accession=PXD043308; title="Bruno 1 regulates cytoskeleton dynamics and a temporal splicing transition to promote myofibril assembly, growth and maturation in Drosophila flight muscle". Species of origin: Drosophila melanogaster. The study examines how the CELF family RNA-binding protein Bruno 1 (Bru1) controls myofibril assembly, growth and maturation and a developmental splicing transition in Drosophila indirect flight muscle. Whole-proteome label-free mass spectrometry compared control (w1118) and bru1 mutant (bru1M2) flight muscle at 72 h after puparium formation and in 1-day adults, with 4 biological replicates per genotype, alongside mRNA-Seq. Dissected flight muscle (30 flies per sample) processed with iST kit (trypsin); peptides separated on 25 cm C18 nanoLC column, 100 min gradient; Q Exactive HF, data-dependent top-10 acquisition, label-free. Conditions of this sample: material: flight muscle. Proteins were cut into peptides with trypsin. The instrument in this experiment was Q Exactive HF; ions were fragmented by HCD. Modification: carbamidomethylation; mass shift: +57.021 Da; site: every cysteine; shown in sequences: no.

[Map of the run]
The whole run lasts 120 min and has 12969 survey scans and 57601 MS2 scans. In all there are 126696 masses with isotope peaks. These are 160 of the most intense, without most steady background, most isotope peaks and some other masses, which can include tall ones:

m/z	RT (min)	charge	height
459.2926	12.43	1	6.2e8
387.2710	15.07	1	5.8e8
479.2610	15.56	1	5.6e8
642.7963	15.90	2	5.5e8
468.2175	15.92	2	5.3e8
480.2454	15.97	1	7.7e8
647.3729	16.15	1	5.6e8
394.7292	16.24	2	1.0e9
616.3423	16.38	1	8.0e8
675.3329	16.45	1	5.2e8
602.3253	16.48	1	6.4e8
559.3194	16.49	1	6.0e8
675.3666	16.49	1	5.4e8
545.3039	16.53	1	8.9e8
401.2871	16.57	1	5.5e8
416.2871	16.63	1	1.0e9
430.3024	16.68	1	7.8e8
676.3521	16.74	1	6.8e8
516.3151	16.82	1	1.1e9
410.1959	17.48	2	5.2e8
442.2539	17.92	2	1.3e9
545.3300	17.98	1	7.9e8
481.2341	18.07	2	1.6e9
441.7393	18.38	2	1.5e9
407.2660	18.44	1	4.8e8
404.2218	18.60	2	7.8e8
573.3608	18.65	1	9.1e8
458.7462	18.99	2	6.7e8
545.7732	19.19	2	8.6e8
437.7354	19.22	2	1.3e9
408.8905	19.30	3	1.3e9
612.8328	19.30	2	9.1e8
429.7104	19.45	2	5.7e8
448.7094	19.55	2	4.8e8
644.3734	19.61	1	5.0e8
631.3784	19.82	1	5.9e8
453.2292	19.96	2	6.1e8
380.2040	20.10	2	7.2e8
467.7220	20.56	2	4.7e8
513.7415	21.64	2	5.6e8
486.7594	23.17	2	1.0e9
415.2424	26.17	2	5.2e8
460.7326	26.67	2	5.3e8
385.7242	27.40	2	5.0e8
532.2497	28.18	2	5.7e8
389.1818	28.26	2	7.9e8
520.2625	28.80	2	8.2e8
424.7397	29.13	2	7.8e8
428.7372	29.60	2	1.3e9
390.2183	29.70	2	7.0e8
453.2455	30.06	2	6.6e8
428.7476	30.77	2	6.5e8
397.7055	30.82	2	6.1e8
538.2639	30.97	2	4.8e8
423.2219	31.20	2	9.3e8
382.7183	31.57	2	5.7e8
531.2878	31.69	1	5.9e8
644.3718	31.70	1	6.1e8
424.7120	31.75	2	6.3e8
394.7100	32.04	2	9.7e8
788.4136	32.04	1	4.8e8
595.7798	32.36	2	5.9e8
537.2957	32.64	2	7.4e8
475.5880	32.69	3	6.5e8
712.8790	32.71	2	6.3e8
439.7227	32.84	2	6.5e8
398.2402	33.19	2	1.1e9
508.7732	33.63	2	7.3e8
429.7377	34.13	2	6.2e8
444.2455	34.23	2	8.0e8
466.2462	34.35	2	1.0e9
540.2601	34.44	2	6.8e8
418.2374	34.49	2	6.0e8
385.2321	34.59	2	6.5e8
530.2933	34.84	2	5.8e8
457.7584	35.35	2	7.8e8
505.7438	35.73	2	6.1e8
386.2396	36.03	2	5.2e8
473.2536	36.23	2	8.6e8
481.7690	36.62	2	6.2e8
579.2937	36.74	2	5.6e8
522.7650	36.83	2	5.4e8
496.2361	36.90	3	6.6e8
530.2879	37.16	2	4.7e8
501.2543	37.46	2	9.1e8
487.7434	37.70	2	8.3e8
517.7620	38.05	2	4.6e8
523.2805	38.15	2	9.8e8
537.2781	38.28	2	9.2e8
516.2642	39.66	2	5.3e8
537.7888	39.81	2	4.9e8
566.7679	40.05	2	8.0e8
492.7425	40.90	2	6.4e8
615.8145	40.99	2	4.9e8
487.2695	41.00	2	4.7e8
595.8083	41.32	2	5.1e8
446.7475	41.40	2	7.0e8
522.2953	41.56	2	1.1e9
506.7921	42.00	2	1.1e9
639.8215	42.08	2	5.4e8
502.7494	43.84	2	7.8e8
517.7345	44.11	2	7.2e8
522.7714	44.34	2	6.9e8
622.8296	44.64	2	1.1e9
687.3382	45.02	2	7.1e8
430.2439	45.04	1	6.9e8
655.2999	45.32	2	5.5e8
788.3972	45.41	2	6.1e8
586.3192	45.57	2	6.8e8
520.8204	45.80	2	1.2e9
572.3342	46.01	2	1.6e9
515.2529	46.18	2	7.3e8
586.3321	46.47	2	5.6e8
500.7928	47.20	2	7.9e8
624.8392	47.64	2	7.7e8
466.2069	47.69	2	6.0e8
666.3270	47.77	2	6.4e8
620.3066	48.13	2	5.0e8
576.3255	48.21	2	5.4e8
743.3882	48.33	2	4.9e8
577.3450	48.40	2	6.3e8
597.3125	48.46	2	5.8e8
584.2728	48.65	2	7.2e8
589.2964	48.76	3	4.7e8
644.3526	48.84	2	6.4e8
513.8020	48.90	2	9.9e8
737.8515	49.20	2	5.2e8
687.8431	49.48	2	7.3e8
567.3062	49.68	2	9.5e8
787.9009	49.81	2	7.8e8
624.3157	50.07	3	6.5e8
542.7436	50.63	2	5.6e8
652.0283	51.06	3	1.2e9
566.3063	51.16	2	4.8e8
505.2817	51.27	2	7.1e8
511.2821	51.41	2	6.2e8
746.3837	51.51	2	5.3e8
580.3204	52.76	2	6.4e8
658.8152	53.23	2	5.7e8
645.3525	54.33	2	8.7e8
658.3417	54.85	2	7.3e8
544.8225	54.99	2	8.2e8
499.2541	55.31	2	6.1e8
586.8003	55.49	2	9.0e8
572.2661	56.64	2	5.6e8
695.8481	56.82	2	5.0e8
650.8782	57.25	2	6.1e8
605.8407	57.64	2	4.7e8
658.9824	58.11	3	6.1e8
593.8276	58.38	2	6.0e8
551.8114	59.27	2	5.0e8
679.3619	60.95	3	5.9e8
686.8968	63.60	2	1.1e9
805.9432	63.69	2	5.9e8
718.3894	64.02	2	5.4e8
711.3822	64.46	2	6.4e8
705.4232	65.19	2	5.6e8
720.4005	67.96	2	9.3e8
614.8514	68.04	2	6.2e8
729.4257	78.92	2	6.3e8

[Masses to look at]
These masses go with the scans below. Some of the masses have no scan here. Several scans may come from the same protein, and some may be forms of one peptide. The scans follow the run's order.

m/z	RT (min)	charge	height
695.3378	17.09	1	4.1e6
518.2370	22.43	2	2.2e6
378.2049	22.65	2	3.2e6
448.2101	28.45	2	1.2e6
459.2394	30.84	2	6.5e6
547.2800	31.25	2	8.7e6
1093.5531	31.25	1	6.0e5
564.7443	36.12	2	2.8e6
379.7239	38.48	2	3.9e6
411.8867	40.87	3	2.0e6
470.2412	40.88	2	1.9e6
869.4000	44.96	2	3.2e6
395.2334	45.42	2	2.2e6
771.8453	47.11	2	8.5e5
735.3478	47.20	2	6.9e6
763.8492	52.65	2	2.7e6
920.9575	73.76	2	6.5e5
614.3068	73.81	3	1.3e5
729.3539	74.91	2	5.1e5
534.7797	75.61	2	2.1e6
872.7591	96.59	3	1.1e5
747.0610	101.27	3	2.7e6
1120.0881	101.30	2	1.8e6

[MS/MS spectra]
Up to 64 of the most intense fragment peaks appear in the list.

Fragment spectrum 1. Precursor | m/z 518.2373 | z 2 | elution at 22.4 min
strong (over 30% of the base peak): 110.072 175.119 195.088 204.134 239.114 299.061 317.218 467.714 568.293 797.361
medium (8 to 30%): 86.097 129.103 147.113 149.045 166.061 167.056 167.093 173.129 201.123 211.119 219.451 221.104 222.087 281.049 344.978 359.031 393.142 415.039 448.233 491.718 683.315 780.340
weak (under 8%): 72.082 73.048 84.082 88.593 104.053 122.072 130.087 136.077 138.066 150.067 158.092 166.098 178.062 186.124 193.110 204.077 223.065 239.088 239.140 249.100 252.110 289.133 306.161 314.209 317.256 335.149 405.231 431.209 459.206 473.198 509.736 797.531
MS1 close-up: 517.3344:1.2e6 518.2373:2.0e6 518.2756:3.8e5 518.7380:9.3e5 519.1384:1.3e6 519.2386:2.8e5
Peaks accounted for:
175.12: y1+ +R
306.16: y2+ +M
405.23: y3+ +V
568.29: y4+ +Y
683.32: y5+ +D
797.36: y6+ +N
467.71: y7++ +H
239.11: b2+ +TH
158.09: y1-NH3+
289.13: y2-NH3+
780.34: y6-NH3+
459.21: y7-NH3++
221.10: b2-H2O+
335.15: b3-H2O+
211.12: a2+
252.11: HN internal
393.14: NDY internal
72.08: immonium V
104.05: immonium M
110.07: immonium H
136.08: immonium Y
Top candidate: THNDYVMR 0.99
Source protein: SAM50-like protein CG7639 (CG7639, Q9V784)

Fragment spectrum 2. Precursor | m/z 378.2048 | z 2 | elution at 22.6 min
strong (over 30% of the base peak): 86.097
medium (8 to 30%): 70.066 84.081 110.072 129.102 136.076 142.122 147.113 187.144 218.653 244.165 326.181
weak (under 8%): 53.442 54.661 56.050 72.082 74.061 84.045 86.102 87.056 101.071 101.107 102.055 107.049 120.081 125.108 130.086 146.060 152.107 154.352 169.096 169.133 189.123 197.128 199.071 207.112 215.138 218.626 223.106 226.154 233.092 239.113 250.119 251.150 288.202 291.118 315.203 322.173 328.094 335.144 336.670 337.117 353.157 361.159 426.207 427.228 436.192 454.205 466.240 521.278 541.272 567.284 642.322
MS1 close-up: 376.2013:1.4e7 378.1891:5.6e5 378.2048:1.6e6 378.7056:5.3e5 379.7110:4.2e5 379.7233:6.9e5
Peaks accounted for:
147.11: y1+ +K
541.27: y5+
642.32: y6+ +T
215.14: b2+ +IT
129.10: y1-H2O+
130.09: y1-NH3+
197.13: b2-H2O+
187.14: a2+
239.11: TH internal
74.06: immonium T
84.05: immonium E-H2O
84.08: immonium K-NH3
86.10: immonium L/I
101.11: immonium K
102.06: immonium E
110.07: immonium H
Top candidate: ITHAGEK 0.30 or other 0.70
Source protein: Soluble guanylate cyclase 89Da (Gyc89Da, Q9VEU6), if the peptide is right

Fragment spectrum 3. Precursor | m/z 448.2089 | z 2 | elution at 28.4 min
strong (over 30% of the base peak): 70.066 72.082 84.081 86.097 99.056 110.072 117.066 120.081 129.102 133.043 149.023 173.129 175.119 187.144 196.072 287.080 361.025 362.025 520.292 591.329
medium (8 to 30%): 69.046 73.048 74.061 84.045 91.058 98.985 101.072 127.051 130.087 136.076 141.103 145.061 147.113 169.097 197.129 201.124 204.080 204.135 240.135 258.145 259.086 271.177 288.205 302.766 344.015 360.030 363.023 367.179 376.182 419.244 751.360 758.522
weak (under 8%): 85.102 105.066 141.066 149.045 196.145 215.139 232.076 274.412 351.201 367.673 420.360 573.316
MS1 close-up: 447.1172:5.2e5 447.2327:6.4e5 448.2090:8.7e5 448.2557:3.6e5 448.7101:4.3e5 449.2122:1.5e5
Peaks accounted for:
175.12: y1+ +R
288.21: y2+ +L
419.24: y3+ +M
520.29: y4+ +T
591.33: y5+ +A
751.36: y6+ +C
376.18: y6++
145.06: b2+ +GS
271.18: y2-NH3+
573.32: y5-H2O+
367.18: y6-H2O++
367.67: y6-NH3++
127.05: b2-H2O+
287.08: b3-H2O+
117.07: a2+
74.06: immonium T
86.10: immonium L/I
133.04: immonium C(cam)
Top candidate: GSCATMLR 0.99
Source protein: Congested-like trachea protein (colt, Q9VQG4)

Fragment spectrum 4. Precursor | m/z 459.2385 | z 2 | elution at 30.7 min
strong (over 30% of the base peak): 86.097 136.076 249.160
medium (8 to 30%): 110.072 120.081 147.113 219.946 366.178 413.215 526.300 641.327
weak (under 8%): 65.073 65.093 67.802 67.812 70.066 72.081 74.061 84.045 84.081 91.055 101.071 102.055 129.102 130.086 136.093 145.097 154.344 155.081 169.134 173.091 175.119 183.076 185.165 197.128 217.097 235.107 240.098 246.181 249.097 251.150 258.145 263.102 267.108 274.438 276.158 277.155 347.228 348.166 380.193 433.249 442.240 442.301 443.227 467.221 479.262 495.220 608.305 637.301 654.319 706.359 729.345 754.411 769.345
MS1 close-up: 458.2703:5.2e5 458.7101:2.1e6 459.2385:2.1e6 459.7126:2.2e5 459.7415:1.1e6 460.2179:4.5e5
Peaks accounted for:
147.11: y1+ +K
276.16: y2+ +E
413.22: y3+ +H
526.30: y4+ +I
641.33: y5+ +D
754.41: y6+ +L
277.16: b2+ +YL
129.10: y1-H2O+
130.09: y1-NH3+
258.15: y2-H2O+
249.16: a2+
249.10: HE-H2O internal
251.15: IH internal
267.11: HE internal
366.18: DIH internal
380.19: IHE internal
479.26: LDIH internal
495.22: DIHE internal
84.05: immonium E-H2O
84.08: immonium K-NH3
86.10: immonium L/I
102.06: immonium E
110.07: immonium H
136.08: immonium Y
Top candidate: YLDIHEK 0.99
Source protein: Mitochondrial import inner membrane translocase subunit Tim10 (Tim10, Q9W2D6)

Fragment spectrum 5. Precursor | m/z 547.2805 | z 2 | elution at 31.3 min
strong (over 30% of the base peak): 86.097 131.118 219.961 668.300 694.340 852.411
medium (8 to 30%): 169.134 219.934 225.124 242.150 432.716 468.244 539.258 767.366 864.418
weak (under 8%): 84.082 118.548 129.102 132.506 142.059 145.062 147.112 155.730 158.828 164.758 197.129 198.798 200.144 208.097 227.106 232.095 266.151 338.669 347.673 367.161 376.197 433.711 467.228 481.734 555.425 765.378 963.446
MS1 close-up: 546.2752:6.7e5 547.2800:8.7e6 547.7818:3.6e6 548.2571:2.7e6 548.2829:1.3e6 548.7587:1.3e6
Peaks accounted for:
147.11: y1+ +K
468.24: y4+ +GTY
694.34: y6+ +PE
347.67: y6++
765.38: y7+ +A
852.41: y8+ +S
242.15: b2+ +LQ
129.10: y1-H2O+
338.67: y6-H2O++
963.45: y9-NH3+
481.73: y9-H2O++
225.12: b2-NH3+
84.08: immonium K-NH3
86.10: immonium L/I
Top candidate: LQSAPEGTYK 0.99
Source protein: Congested-like trachea protein (colt, Q9VQG4) (or a close relative)

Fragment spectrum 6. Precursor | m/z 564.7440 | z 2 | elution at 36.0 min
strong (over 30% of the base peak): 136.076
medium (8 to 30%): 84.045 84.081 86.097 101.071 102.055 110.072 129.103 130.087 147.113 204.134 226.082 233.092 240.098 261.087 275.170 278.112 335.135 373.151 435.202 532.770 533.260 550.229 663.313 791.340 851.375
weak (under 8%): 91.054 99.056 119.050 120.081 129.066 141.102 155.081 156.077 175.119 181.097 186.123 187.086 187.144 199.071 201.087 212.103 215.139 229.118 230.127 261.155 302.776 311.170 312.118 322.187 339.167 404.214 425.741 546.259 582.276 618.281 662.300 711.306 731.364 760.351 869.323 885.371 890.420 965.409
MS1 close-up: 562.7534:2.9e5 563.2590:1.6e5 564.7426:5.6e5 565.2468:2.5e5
Peaks accounted for:
147.11: y1+ +K
204.13: y2+ +G
275.17: y3+ +A
435.20: y4+ +C
550.23: y5+ +D
663.31: y6+ +I
851.38: y8+ +GM
965.41: y9+ +N
278.11: b2+ +YN
335.14: b3+ +G
129.10: y1-H2O+
130.09: y1-NH3+
186.12: y2-H2O+
261.09: b2-NH3+
101.07: AG-CO internal
129.07: AG internal
229.12: ID internal
84.08: immonium K-NH3
86.10: immonium L/I
136.08: immonium Y
Top candidate: YNGMIDCAGK 0.99
Source protein: Congested-like trachea protein (colt, Q9VQG4)

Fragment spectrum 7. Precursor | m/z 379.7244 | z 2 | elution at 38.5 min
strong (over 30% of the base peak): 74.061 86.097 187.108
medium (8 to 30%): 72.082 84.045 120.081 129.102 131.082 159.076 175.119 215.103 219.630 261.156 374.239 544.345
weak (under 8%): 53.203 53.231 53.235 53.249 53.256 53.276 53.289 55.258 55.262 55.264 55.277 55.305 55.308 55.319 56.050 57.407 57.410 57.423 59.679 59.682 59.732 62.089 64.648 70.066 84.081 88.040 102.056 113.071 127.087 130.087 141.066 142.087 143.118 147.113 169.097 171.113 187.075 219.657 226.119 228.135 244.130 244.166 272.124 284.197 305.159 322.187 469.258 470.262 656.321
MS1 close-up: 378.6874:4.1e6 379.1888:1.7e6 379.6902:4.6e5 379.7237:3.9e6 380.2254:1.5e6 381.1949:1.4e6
Peaks accounted for:
147.11: y1+ +K
261.16: y2+ +N
374.24: y3+ +L
244.17: y4++ +L
544.35: y5+ +G
215.10: b2+ +DV
272.12: b3+ +G
129.10: y1-H2O+
130.09: y1-NH3+
88.04: a1+
187.11: a2+
244.13: a3+
143.12: GL-CO internal
171.11: GL internal
228.14: LN internal
284.20: GLL internal
72.08: immonium V
84.08: immonium K-NH3
86.10: immonium L/I
Top candidate: DVGLLNK 0.55 or DVGILNK 0.40
These differ only by I and L, which have the same mass.
Source protein: SAM50-like protein CG7639 (CG7639, Q9V784)

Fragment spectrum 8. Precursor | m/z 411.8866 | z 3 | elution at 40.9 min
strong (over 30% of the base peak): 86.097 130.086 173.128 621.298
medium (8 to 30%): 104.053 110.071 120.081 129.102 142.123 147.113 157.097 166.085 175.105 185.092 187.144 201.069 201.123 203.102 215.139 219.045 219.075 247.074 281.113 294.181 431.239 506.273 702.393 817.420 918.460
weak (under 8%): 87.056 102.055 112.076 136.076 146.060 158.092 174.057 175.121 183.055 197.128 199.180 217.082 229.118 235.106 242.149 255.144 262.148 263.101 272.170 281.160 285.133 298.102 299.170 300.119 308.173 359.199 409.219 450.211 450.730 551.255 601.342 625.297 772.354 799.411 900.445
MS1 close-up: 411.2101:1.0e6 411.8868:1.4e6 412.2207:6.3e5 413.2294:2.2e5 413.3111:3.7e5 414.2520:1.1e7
Peaks accounted for:
147.11: y1+ +K
294.18: y2+ +F
431.24: y3+ +H
601.34: y5+ +GI
702.39: y6+ +T
817.42: y7+ +D
918.46: y8+ +T
215.14: b2+ +IT
129.10: y1-H2O+
130.09: y1-NH3+
799.41: y7-H2O+
450.73: y8-H2O++
197.13: b2-H2O+
187.14: a2+
308.17: GIH internal
409.22: TGIH internal
86.10: immonium L/I
110.07: immonium H
120.08: immonium F
Top candidate: ITTTDTGIHFK 0.99
Source protein: Tubulin polymerization-promoting protein homolog (ringer, Q9VV43)

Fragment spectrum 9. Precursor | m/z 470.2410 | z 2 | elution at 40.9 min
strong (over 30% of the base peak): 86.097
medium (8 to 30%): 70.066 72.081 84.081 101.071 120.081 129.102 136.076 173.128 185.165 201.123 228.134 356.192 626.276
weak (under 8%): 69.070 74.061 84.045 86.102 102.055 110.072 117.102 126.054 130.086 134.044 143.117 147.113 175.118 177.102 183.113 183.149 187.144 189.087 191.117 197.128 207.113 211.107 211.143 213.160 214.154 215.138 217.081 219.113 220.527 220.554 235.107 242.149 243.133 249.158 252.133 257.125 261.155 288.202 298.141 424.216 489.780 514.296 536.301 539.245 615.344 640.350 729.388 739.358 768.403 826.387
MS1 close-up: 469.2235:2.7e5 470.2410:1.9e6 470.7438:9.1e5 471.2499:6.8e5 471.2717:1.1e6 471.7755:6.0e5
Peaks accounted for:
147.11: y1+ +K
261.16: y2+ +N
424.22: y3+ +Y
539.25: y4+ +D
626.28: y5+ +S
739.36: y6+ +L
826.39: y7+ +S
201.12: b2+ +IS
129.10: y1-H2O+
130.09: y1-NH3+
183.11: b2-H2O+
173.13: a2+
84.08: immonium K-NH3
86.10: immonium L/I
136.08: immonium Y
Top candidate: ISLSDYNK 0.99
Source protein: Tubulin polymerization-promoting protein homolog (ringer, Q9VV43)

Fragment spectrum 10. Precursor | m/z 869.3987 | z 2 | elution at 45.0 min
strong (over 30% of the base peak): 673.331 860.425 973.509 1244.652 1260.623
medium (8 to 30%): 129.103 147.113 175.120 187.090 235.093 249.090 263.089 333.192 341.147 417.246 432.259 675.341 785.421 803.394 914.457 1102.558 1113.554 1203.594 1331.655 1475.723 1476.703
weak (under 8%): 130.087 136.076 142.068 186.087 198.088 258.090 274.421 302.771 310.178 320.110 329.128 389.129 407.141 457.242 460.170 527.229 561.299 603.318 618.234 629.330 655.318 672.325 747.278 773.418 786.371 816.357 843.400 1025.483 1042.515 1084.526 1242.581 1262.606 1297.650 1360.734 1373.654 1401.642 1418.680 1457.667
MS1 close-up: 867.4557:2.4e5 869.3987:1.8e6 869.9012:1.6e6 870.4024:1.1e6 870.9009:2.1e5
Peaks accounted for:
175.12: y1+ +R
432.26: y4+ +GSL
561.30: y5+ +E
675.34: y6+ +N
803.39: y7+ +Q
860.43: y8+ +G
973.51: y9+ +I
1102.56: y10+ +E
1203.59: y11+ +T
1260.62: y12+ +G
1331.66: y13+ +A
1418.68: y14+ +S
1475.72: y15+ +G
263.09: b2+ +MM
320.11: b3+ +G
407.14: b4+ +S
786.37: y7-NH3+
843.40: y8-NH3+
1084.53: y10-H2O+
1401.64: y14-NH3+
389.13: b4-H2O+
460.17: b5-H2O+
618.23: b7-H2O+
747.28: b8-H2O+
235.09: a2+
186.09: GQ internal
Top candidate: MMGSAGTEIGQNEGSLR 0.99
Source protein: SAM50-like protein CG7639 (CG7639, Q9V784)

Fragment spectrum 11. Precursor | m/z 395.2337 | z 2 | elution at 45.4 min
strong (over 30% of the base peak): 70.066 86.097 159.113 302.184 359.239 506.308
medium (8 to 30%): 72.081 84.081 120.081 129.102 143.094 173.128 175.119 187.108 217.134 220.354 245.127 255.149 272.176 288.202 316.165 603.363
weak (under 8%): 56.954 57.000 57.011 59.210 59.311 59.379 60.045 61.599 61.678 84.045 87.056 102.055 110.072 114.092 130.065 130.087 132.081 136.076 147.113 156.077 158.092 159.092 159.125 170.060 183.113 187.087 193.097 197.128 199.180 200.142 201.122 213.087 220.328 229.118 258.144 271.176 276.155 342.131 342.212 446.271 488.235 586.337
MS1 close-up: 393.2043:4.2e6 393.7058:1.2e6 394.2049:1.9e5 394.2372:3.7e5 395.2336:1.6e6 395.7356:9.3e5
Peaks accounted for:
175.12: y1+ +R
288.20: y2+ +I
359.24: y3+ +A
506.31: y4+ +F
603.36: y5+ +P
302.18: y5++
187.11: b2+ +SV
158.09: y1-NH3+
271.18: y2-NH3+
342.21: y3-NH3+
586.34: y5-NH3+
60.05: a1+
159.11: a2+
197.13: VP internal
217.13: PF-CO internal
245.13: PF internal
316.17: PFA internal
70.07: immonium P
72.08: immonium V
86.10: immonium L/I
120.08: immonium F
Top candidate: SVPFAIR 0.98
Source protein: SAM50-like protein CG7639 (CG7639, Q9V784)

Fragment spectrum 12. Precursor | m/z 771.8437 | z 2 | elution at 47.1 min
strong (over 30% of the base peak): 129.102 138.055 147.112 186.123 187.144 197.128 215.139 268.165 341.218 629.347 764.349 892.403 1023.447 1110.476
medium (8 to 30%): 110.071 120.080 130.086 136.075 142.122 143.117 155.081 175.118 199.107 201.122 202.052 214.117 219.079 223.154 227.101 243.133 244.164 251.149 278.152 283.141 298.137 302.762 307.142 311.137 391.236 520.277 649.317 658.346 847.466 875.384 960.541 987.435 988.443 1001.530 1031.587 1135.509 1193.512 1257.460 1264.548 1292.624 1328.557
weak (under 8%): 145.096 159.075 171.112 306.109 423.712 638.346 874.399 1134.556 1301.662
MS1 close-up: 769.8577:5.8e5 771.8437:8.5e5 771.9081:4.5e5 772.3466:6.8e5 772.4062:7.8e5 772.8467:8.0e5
Peaks accounted for:
147.11: y1+ +K
278.15: y2+ +M
391.24: y3+ +L
520.28: y4+ +E
649.32: y5+ +E
764.35: y6+ +D
892.40: y7+ +Q
1023.45: y8+ +M
1110.48: y9+ +S
1328.56: y11+ +AM[Oxidation]
215.14: b2+ +LT
129.10: y1-H2O+
130.09: y1-NH3+
874.40: y7-H2O+
875.38: y7-NH3+
1193.51: y10-CH4SO+
1264.55: y11-CH4SO+
197.13: b2-H2O+
268.17: b3-H2O+
187.14: a2+
219.08: AM[Oxidation] internal
243.13: EL internal
306.11: AM[Oxidation]S internal
Top candidate: LTAM[Oxidation]SMQDEELMK 0.99
Source protein: Mitochondrial import inner membrane translocase subunit Tim10 (Tim10, Q9W2D6)

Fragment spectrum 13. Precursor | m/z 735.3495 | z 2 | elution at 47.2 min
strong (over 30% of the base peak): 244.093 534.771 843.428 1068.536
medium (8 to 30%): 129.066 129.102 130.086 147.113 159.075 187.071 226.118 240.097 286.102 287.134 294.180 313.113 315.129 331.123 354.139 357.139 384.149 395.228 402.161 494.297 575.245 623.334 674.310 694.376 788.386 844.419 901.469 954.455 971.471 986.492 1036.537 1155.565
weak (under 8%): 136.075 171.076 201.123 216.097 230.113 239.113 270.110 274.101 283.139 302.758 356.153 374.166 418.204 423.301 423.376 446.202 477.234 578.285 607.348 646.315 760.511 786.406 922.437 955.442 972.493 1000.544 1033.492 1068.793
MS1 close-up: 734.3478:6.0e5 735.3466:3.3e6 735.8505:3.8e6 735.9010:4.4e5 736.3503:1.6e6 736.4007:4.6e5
Peaks accounted for:
147.11: y1+ +K
294.18: y2+ +F
395.23: y3+ +T
494.30: y4+ +V
623.33: y5+ +E
786.41: y6+ +Y
843.43: y7+ +G
971.47: y8+ +Q
1068.54: y9+ +P
534.77: y9++
1155.57: y10+ +S
578.29: y10++
129.07: b2+ +GA
244.09: b3+ +D
315.13: b4+ +A
402.16: b5+ +S
129.10: y1-H2O+
130.09: y1-NH3+
954.46: y8-NH3+
477.23: y8-H2O++
384.15: b5-H2O+
216.10: a3+
287.13: a4+
374.17: a5+
159.08: AS internal
187.07: AD internal
201.12: VT internal
226.12: PQ internal
274.10: DAS internal
283.14: PQG internal
446.20: PQGY internal
575.25: PQGYE internal
674.31: PQGYEV internal
136.08: immonium Y
Top candidate: GADASPQGYEVTFK 0.99
Source protein: SAM50-like protein CG7639 (CG7639, Q9V784)

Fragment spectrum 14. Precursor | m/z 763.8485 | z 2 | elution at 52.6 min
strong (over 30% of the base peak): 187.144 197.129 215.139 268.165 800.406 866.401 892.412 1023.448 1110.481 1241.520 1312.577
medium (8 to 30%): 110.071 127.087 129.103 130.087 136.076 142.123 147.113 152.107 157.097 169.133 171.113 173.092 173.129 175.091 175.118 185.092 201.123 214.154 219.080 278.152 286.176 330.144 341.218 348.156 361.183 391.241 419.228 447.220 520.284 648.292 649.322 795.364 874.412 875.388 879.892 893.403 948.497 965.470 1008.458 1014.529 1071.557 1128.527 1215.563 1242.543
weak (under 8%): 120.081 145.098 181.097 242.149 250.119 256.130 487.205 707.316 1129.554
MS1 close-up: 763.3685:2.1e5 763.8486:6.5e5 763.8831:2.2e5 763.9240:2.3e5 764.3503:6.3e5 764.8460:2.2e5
Compared with scan 12, this peptide measures about 15.99 Da lighter. The peaks in common include scan 12's y1+, y2+, y3+, y4+, y5+, y7+, y8+ and y9+.
Peaks accounted for:
147.11: y1+ +K
278.15: y2+ +M
391.24: y3+ +L
520.28: y4+ +E
649.32: y5+ +E
892.41: y7+ +QD
1023.45: y8+ +M
1110.48: y9+ +S
1241.52: y10+ +M
215.14: b2+ +LT
286.18: b3+ +A
129.10: y1-H2O+
130.09: y1-NH3+
875.39: y7-NH3+
197.13: b2-H2O+
268.17: b3-H2O+
187.14: a2+
145.10: TA-CO internal
173.09: TA internal
219.08: MS internal
487.21: DEEL internal
Top candidate: LTAMSMQDEELMK 0.99
Source protein: Mitochondrial import inner membrane translocase subunit Tim10 (Tim10, Q9W2D6)
Likely also present: ITPSYVAFTADGER, charge 2, m/z 763.88; its peaks: y1+ 175.12, y3+ 361.18, y6+ 648.29, y7+ 795.36, y8+ 866.40, y9+ 965.47, y10+ 1128.53, y11+ 1215.56

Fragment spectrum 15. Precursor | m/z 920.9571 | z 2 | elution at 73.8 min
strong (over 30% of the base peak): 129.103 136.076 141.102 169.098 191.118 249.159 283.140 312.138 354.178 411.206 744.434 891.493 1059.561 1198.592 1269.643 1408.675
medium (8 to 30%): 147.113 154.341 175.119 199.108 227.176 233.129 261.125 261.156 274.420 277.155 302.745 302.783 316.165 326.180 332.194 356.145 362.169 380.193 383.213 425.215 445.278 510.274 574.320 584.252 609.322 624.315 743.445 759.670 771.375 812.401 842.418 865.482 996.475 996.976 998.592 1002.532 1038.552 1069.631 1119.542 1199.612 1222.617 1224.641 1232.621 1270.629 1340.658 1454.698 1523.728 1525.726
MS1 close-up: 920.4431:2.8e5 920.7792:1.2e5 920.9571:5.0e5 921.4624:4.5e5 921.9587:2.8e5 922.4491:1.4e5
Peaks accounted for:
147.11: y1+ +K
261.16: y2+ +N
332.19: y3+ +A
445.28: y4+ +L
574.32: y5+ +E
744.43: y7+ +GI
891.49: y8+ +F
1038.55: y9+ +F
1198.59: y10+ +C
1269.64: y11+ +A
1340.66: y12+ +A
1454.70: y13+ +N
1525.73: y14+ +A
316.17: b3+ +AFP
129.10: y1-H2O+
191.12: a2+
283.14: PAN internal
354.18: PANA internal
425.22: PANAA internal
Top candidate: AFPANAACFFGIELANK 0.98
Source protein: Congested-like trachea protein (colt, Q9VQG4)

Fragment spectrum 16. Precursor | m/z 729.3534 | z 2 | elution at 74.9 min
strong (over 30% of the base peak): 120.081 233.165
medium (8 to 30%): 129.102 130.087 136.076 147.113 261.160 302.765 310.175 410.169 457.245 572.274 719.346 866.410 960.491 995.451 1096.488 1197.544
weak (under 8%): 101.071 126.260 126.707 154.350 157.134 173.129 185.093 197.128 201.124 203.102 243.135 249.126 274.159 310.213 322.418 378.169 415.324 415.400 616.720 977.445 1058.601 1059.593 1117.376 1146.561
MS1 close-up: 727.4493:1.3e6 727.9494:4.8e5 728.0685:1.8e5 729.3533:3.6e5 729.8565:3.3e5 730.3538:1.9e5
Peaks accounted for:
147.11: y1+ +K
310.18: y2+ +Y
457.25: y3+ +F
572.27: y4+ +D
719.35: y5+ +F
866.41: y6+ +F
995.45: y7+ +E
1096.49: y8+ +T
1197.54: y9+ +T
261.16: b2+ +LF
129.10: y1-H2O+
130.09: y1-NH3+
977.45: y7-H2O+
233.17: a2+
185.09: TT-H2O internal
203.10: TT internal
249.13: FT internal
378.17: TEF internal
410.17: FFD internal
120.08: immonium F
136.08: immonium Y
Top candidate: LFTTEFFDFYK 0.99
Source protein: FI07923p (Karybeta3, Q9VN44)

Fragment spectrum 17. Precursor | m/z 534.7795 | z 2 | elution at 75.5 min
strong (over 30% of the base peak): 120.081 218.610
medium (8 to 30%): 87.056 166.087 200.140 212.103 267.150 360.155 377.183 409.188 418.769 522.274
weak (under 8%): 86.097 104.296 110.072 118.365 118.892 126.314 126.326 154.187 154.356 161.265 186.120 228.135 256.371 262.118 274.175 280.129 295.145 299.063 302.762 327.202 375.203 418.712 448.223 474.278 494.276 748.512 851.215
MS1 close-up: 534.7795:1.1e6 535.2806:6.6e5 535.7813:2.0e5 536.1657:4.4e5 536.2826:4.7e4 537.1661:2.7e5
Peaks accounted for:
166.09: y1+ +F
280.13: y2+ +N
377.18: y3+ +P
448.22: y4+ +A
295.15: b2+ +FF
409.19: b3+ +N
522.27: b4+ +I
262.12: y2-H2O+
360.16: y3-NH3+
267.15: a2+
494.28: a4+
200.14: NI-CO internal
212.10: PN internal
228.14: NI internal
327.20: NIV internal
375.20: FNI internal
86.10: immonium L/I
87.06: immonium N
120.08: immonium F
Top candidate: FFNIVAPNF 0.99
Source protein: Congested-like trachea protein (colt, Q9VQG4)

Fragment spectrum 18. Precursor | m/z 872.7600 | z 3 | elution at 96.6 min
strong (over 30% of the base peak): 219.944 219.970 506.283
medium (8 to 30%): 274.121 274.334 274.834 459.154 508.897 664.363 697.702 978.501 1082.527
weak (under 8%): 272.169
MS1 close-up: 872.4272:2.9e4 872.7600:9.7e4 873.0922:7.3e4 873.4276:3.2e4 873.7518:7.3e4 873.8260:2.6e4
Peaks accounted for:
272.17: y2+ +PR
506.28: y4+ +PH
1082.53: y9+
459.15: b4-NH3+
Top candidate: QM[Oxidation]EAILDEVMSGVLNFLSDPHPR isolated at M+2 0.50 or other 0.50
Source protein: FI07923p (Karybeta3, Q9VN44), if the peptide is right

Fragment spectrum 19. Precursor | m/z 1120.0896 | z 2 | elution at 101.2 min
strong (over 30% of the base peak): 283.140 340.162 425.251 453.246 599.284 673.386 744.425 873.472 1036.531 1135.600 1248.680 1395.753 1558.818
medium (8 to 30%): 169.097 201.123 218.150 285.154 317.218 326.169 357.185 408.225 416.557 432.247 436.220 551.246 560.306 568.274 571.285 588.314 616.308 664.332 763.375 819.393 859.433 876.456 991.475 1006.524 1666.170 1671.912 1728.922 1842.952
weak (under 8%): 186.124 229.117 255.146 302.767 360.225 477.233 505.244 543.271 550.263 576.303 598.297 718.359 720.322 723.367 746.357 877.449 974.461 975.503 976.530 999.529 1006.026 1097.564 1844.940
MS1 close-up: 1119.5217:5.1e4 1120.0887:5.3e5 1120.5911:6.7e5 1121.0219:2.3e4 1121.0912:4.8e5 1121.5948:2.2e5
Peaks accounted for:
218.15: y2+ +AK
317.22: y3+ +V
432.25: y4+ +D
560.31: y5+ +Q
673.39: y6+ +L
744.43: y7+ +A
873.47: y8+ +E
1036.53: y9+ +Y
1135.60: y10+ +V
1248.68: y11+ +L
1395.75: y12+ +F
1558.82: y13+ +Y
1671.91: y14+ +L
1728.92: y15+ +G
1842.95: y16+ +N
1006.03: y18++ +PA
229.12: b2+ +DL
326.17: b3+ +P
568.27: b6+ +ANG
991.48: b9+ +LYF
543.27: y5-NH3+
550.26: b6-H2O+
551.25: b6-NH3+
664.33: b7-NH3+
974.46: b9-NH3+
201.12: a2+
169.10: PA internal
283.14: PAN internal
285.15: NGL internal
340.16: PANG internal
360.23: FLV internal
453.25: PANGL internal
477.23: YEAL internal
616.31: PANGLY internal
1006.52: y18++ 13C
Top candidate: DLPANGLYFLVYEALQDVAK 0.99
Source protein: Congested-like trachea protein (colt, Q9VQG4)

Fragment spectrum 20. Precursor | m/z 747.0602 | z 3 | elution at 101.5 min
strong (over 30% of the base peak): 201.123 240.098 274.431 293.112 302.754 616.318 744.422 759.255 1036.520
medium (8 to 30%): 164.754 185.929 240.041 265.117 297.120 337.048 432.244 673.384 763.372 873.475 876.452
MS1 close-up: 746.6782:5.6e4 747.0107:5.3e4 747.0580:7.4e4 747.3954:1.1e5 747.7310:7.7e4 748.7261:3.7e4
The same neutral mass as scan 19, at another charge and at about the same time. Recurring here: scan 19's y4+, y6+, y7+, y8+ and y9+.
Peaks accounted for:
432.24: y4+
673.38: y6+ +LQ
744.42: y7+ +A
873.48: y8+ +E
1036.52: y9+ +Y
201.12: a2+
265.12: YE-CO internal
293.11: YE internal
Top candidate: DLPANGLYFLVYEALQDVAK 0.90
Source protein: Congested-like trachea protein (colt, Q9VQG4)

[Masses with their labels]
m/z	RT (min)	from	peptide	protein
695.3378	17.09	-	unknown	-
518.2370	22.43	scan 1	THNDYVMR	CG7639
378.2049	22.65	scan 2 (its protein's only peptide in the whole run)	ITHAGEK (only a guess)	Gyc89Da, if the peptide is right (rests on one peptide)
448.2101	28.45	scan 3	GSCATMLR	colt
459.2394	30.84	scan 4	YLDIHEK	Tim10
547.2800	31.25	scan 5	LQSAPEGTYK	colt (or a close relative)
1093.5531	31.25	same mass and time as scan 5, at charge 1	LQSAPEGTYK	colt (or a close relative)
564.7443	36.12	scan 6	YNGMIDCAGK	colt
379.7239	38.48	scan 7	DVGLLNK (I or L uncertain)	CG7639
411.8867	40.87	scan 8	ITTTDTGIHFK	ringer
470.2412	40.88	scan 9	ISLSDYNK	ringer
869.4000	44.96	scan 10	MMGSAGTEIGQNEGSLR	CG7639
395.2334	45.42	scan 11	SVPFAIR	CG7639
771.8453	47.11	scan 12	LTAM[Oxidation]SMQDEELMK	Tim10
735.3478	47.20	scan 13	GADASPQGYEVTFK	CG7639
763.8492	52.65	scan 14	LTAMSMQDEELMK	Tim10
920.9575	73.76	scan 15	AFPANAACFFGIELANK	colt
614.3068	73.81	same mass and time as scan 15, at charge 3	AFPANAACFFGIELANK	colt
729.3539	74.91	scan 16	LFTTEFFDFYK	Karybeta3
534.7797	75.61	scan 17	FFNIVAPNF	colt
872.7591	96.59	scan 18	QM[Oxidation]EAILDEVMSGVLNFLSDPHPR isolated at M+2 (uncertain)	Karybeta3, if the peptide is right
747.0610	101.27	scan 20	DLPANGLYFLVYEALQDVAK	colt
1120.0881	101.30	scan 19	DLPANGLYFLVYEALQDVAK	colt

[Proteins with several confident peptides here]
- Scans 1, 7, 10, 11 and 13: 5 peptides of SAM50-like protein CG7639 (CG7639, Q9V784). These scans cover residues 36-43, 86-99, 106-122 and 220-233 of its 443 residues.
- Scans 3, 5, 6, 15, 17, 19 and 20: 6 peptides of Congested-like trachea protein (colt, Q9VQG4). These scans cover residues 155-164, 177-204, 242-251 and 281-306 of its 306 residues. 1 of the peptides could also come from a close relative.
- Scans 4, 12 and 14: 2 peptides of Mitochondrial import inner membrane translocase subunit Tim10 (Tim10, Q9W2D6). These scans cover residues 65-71 and 76-88 of its 92 residues.
- Scans 8 and 9: 2 peptides of Tubulin polymerization-promoting protein homolog (ringer, Q9VV43). These scans cover residues 76-86 and 93-100 of its 192 residues.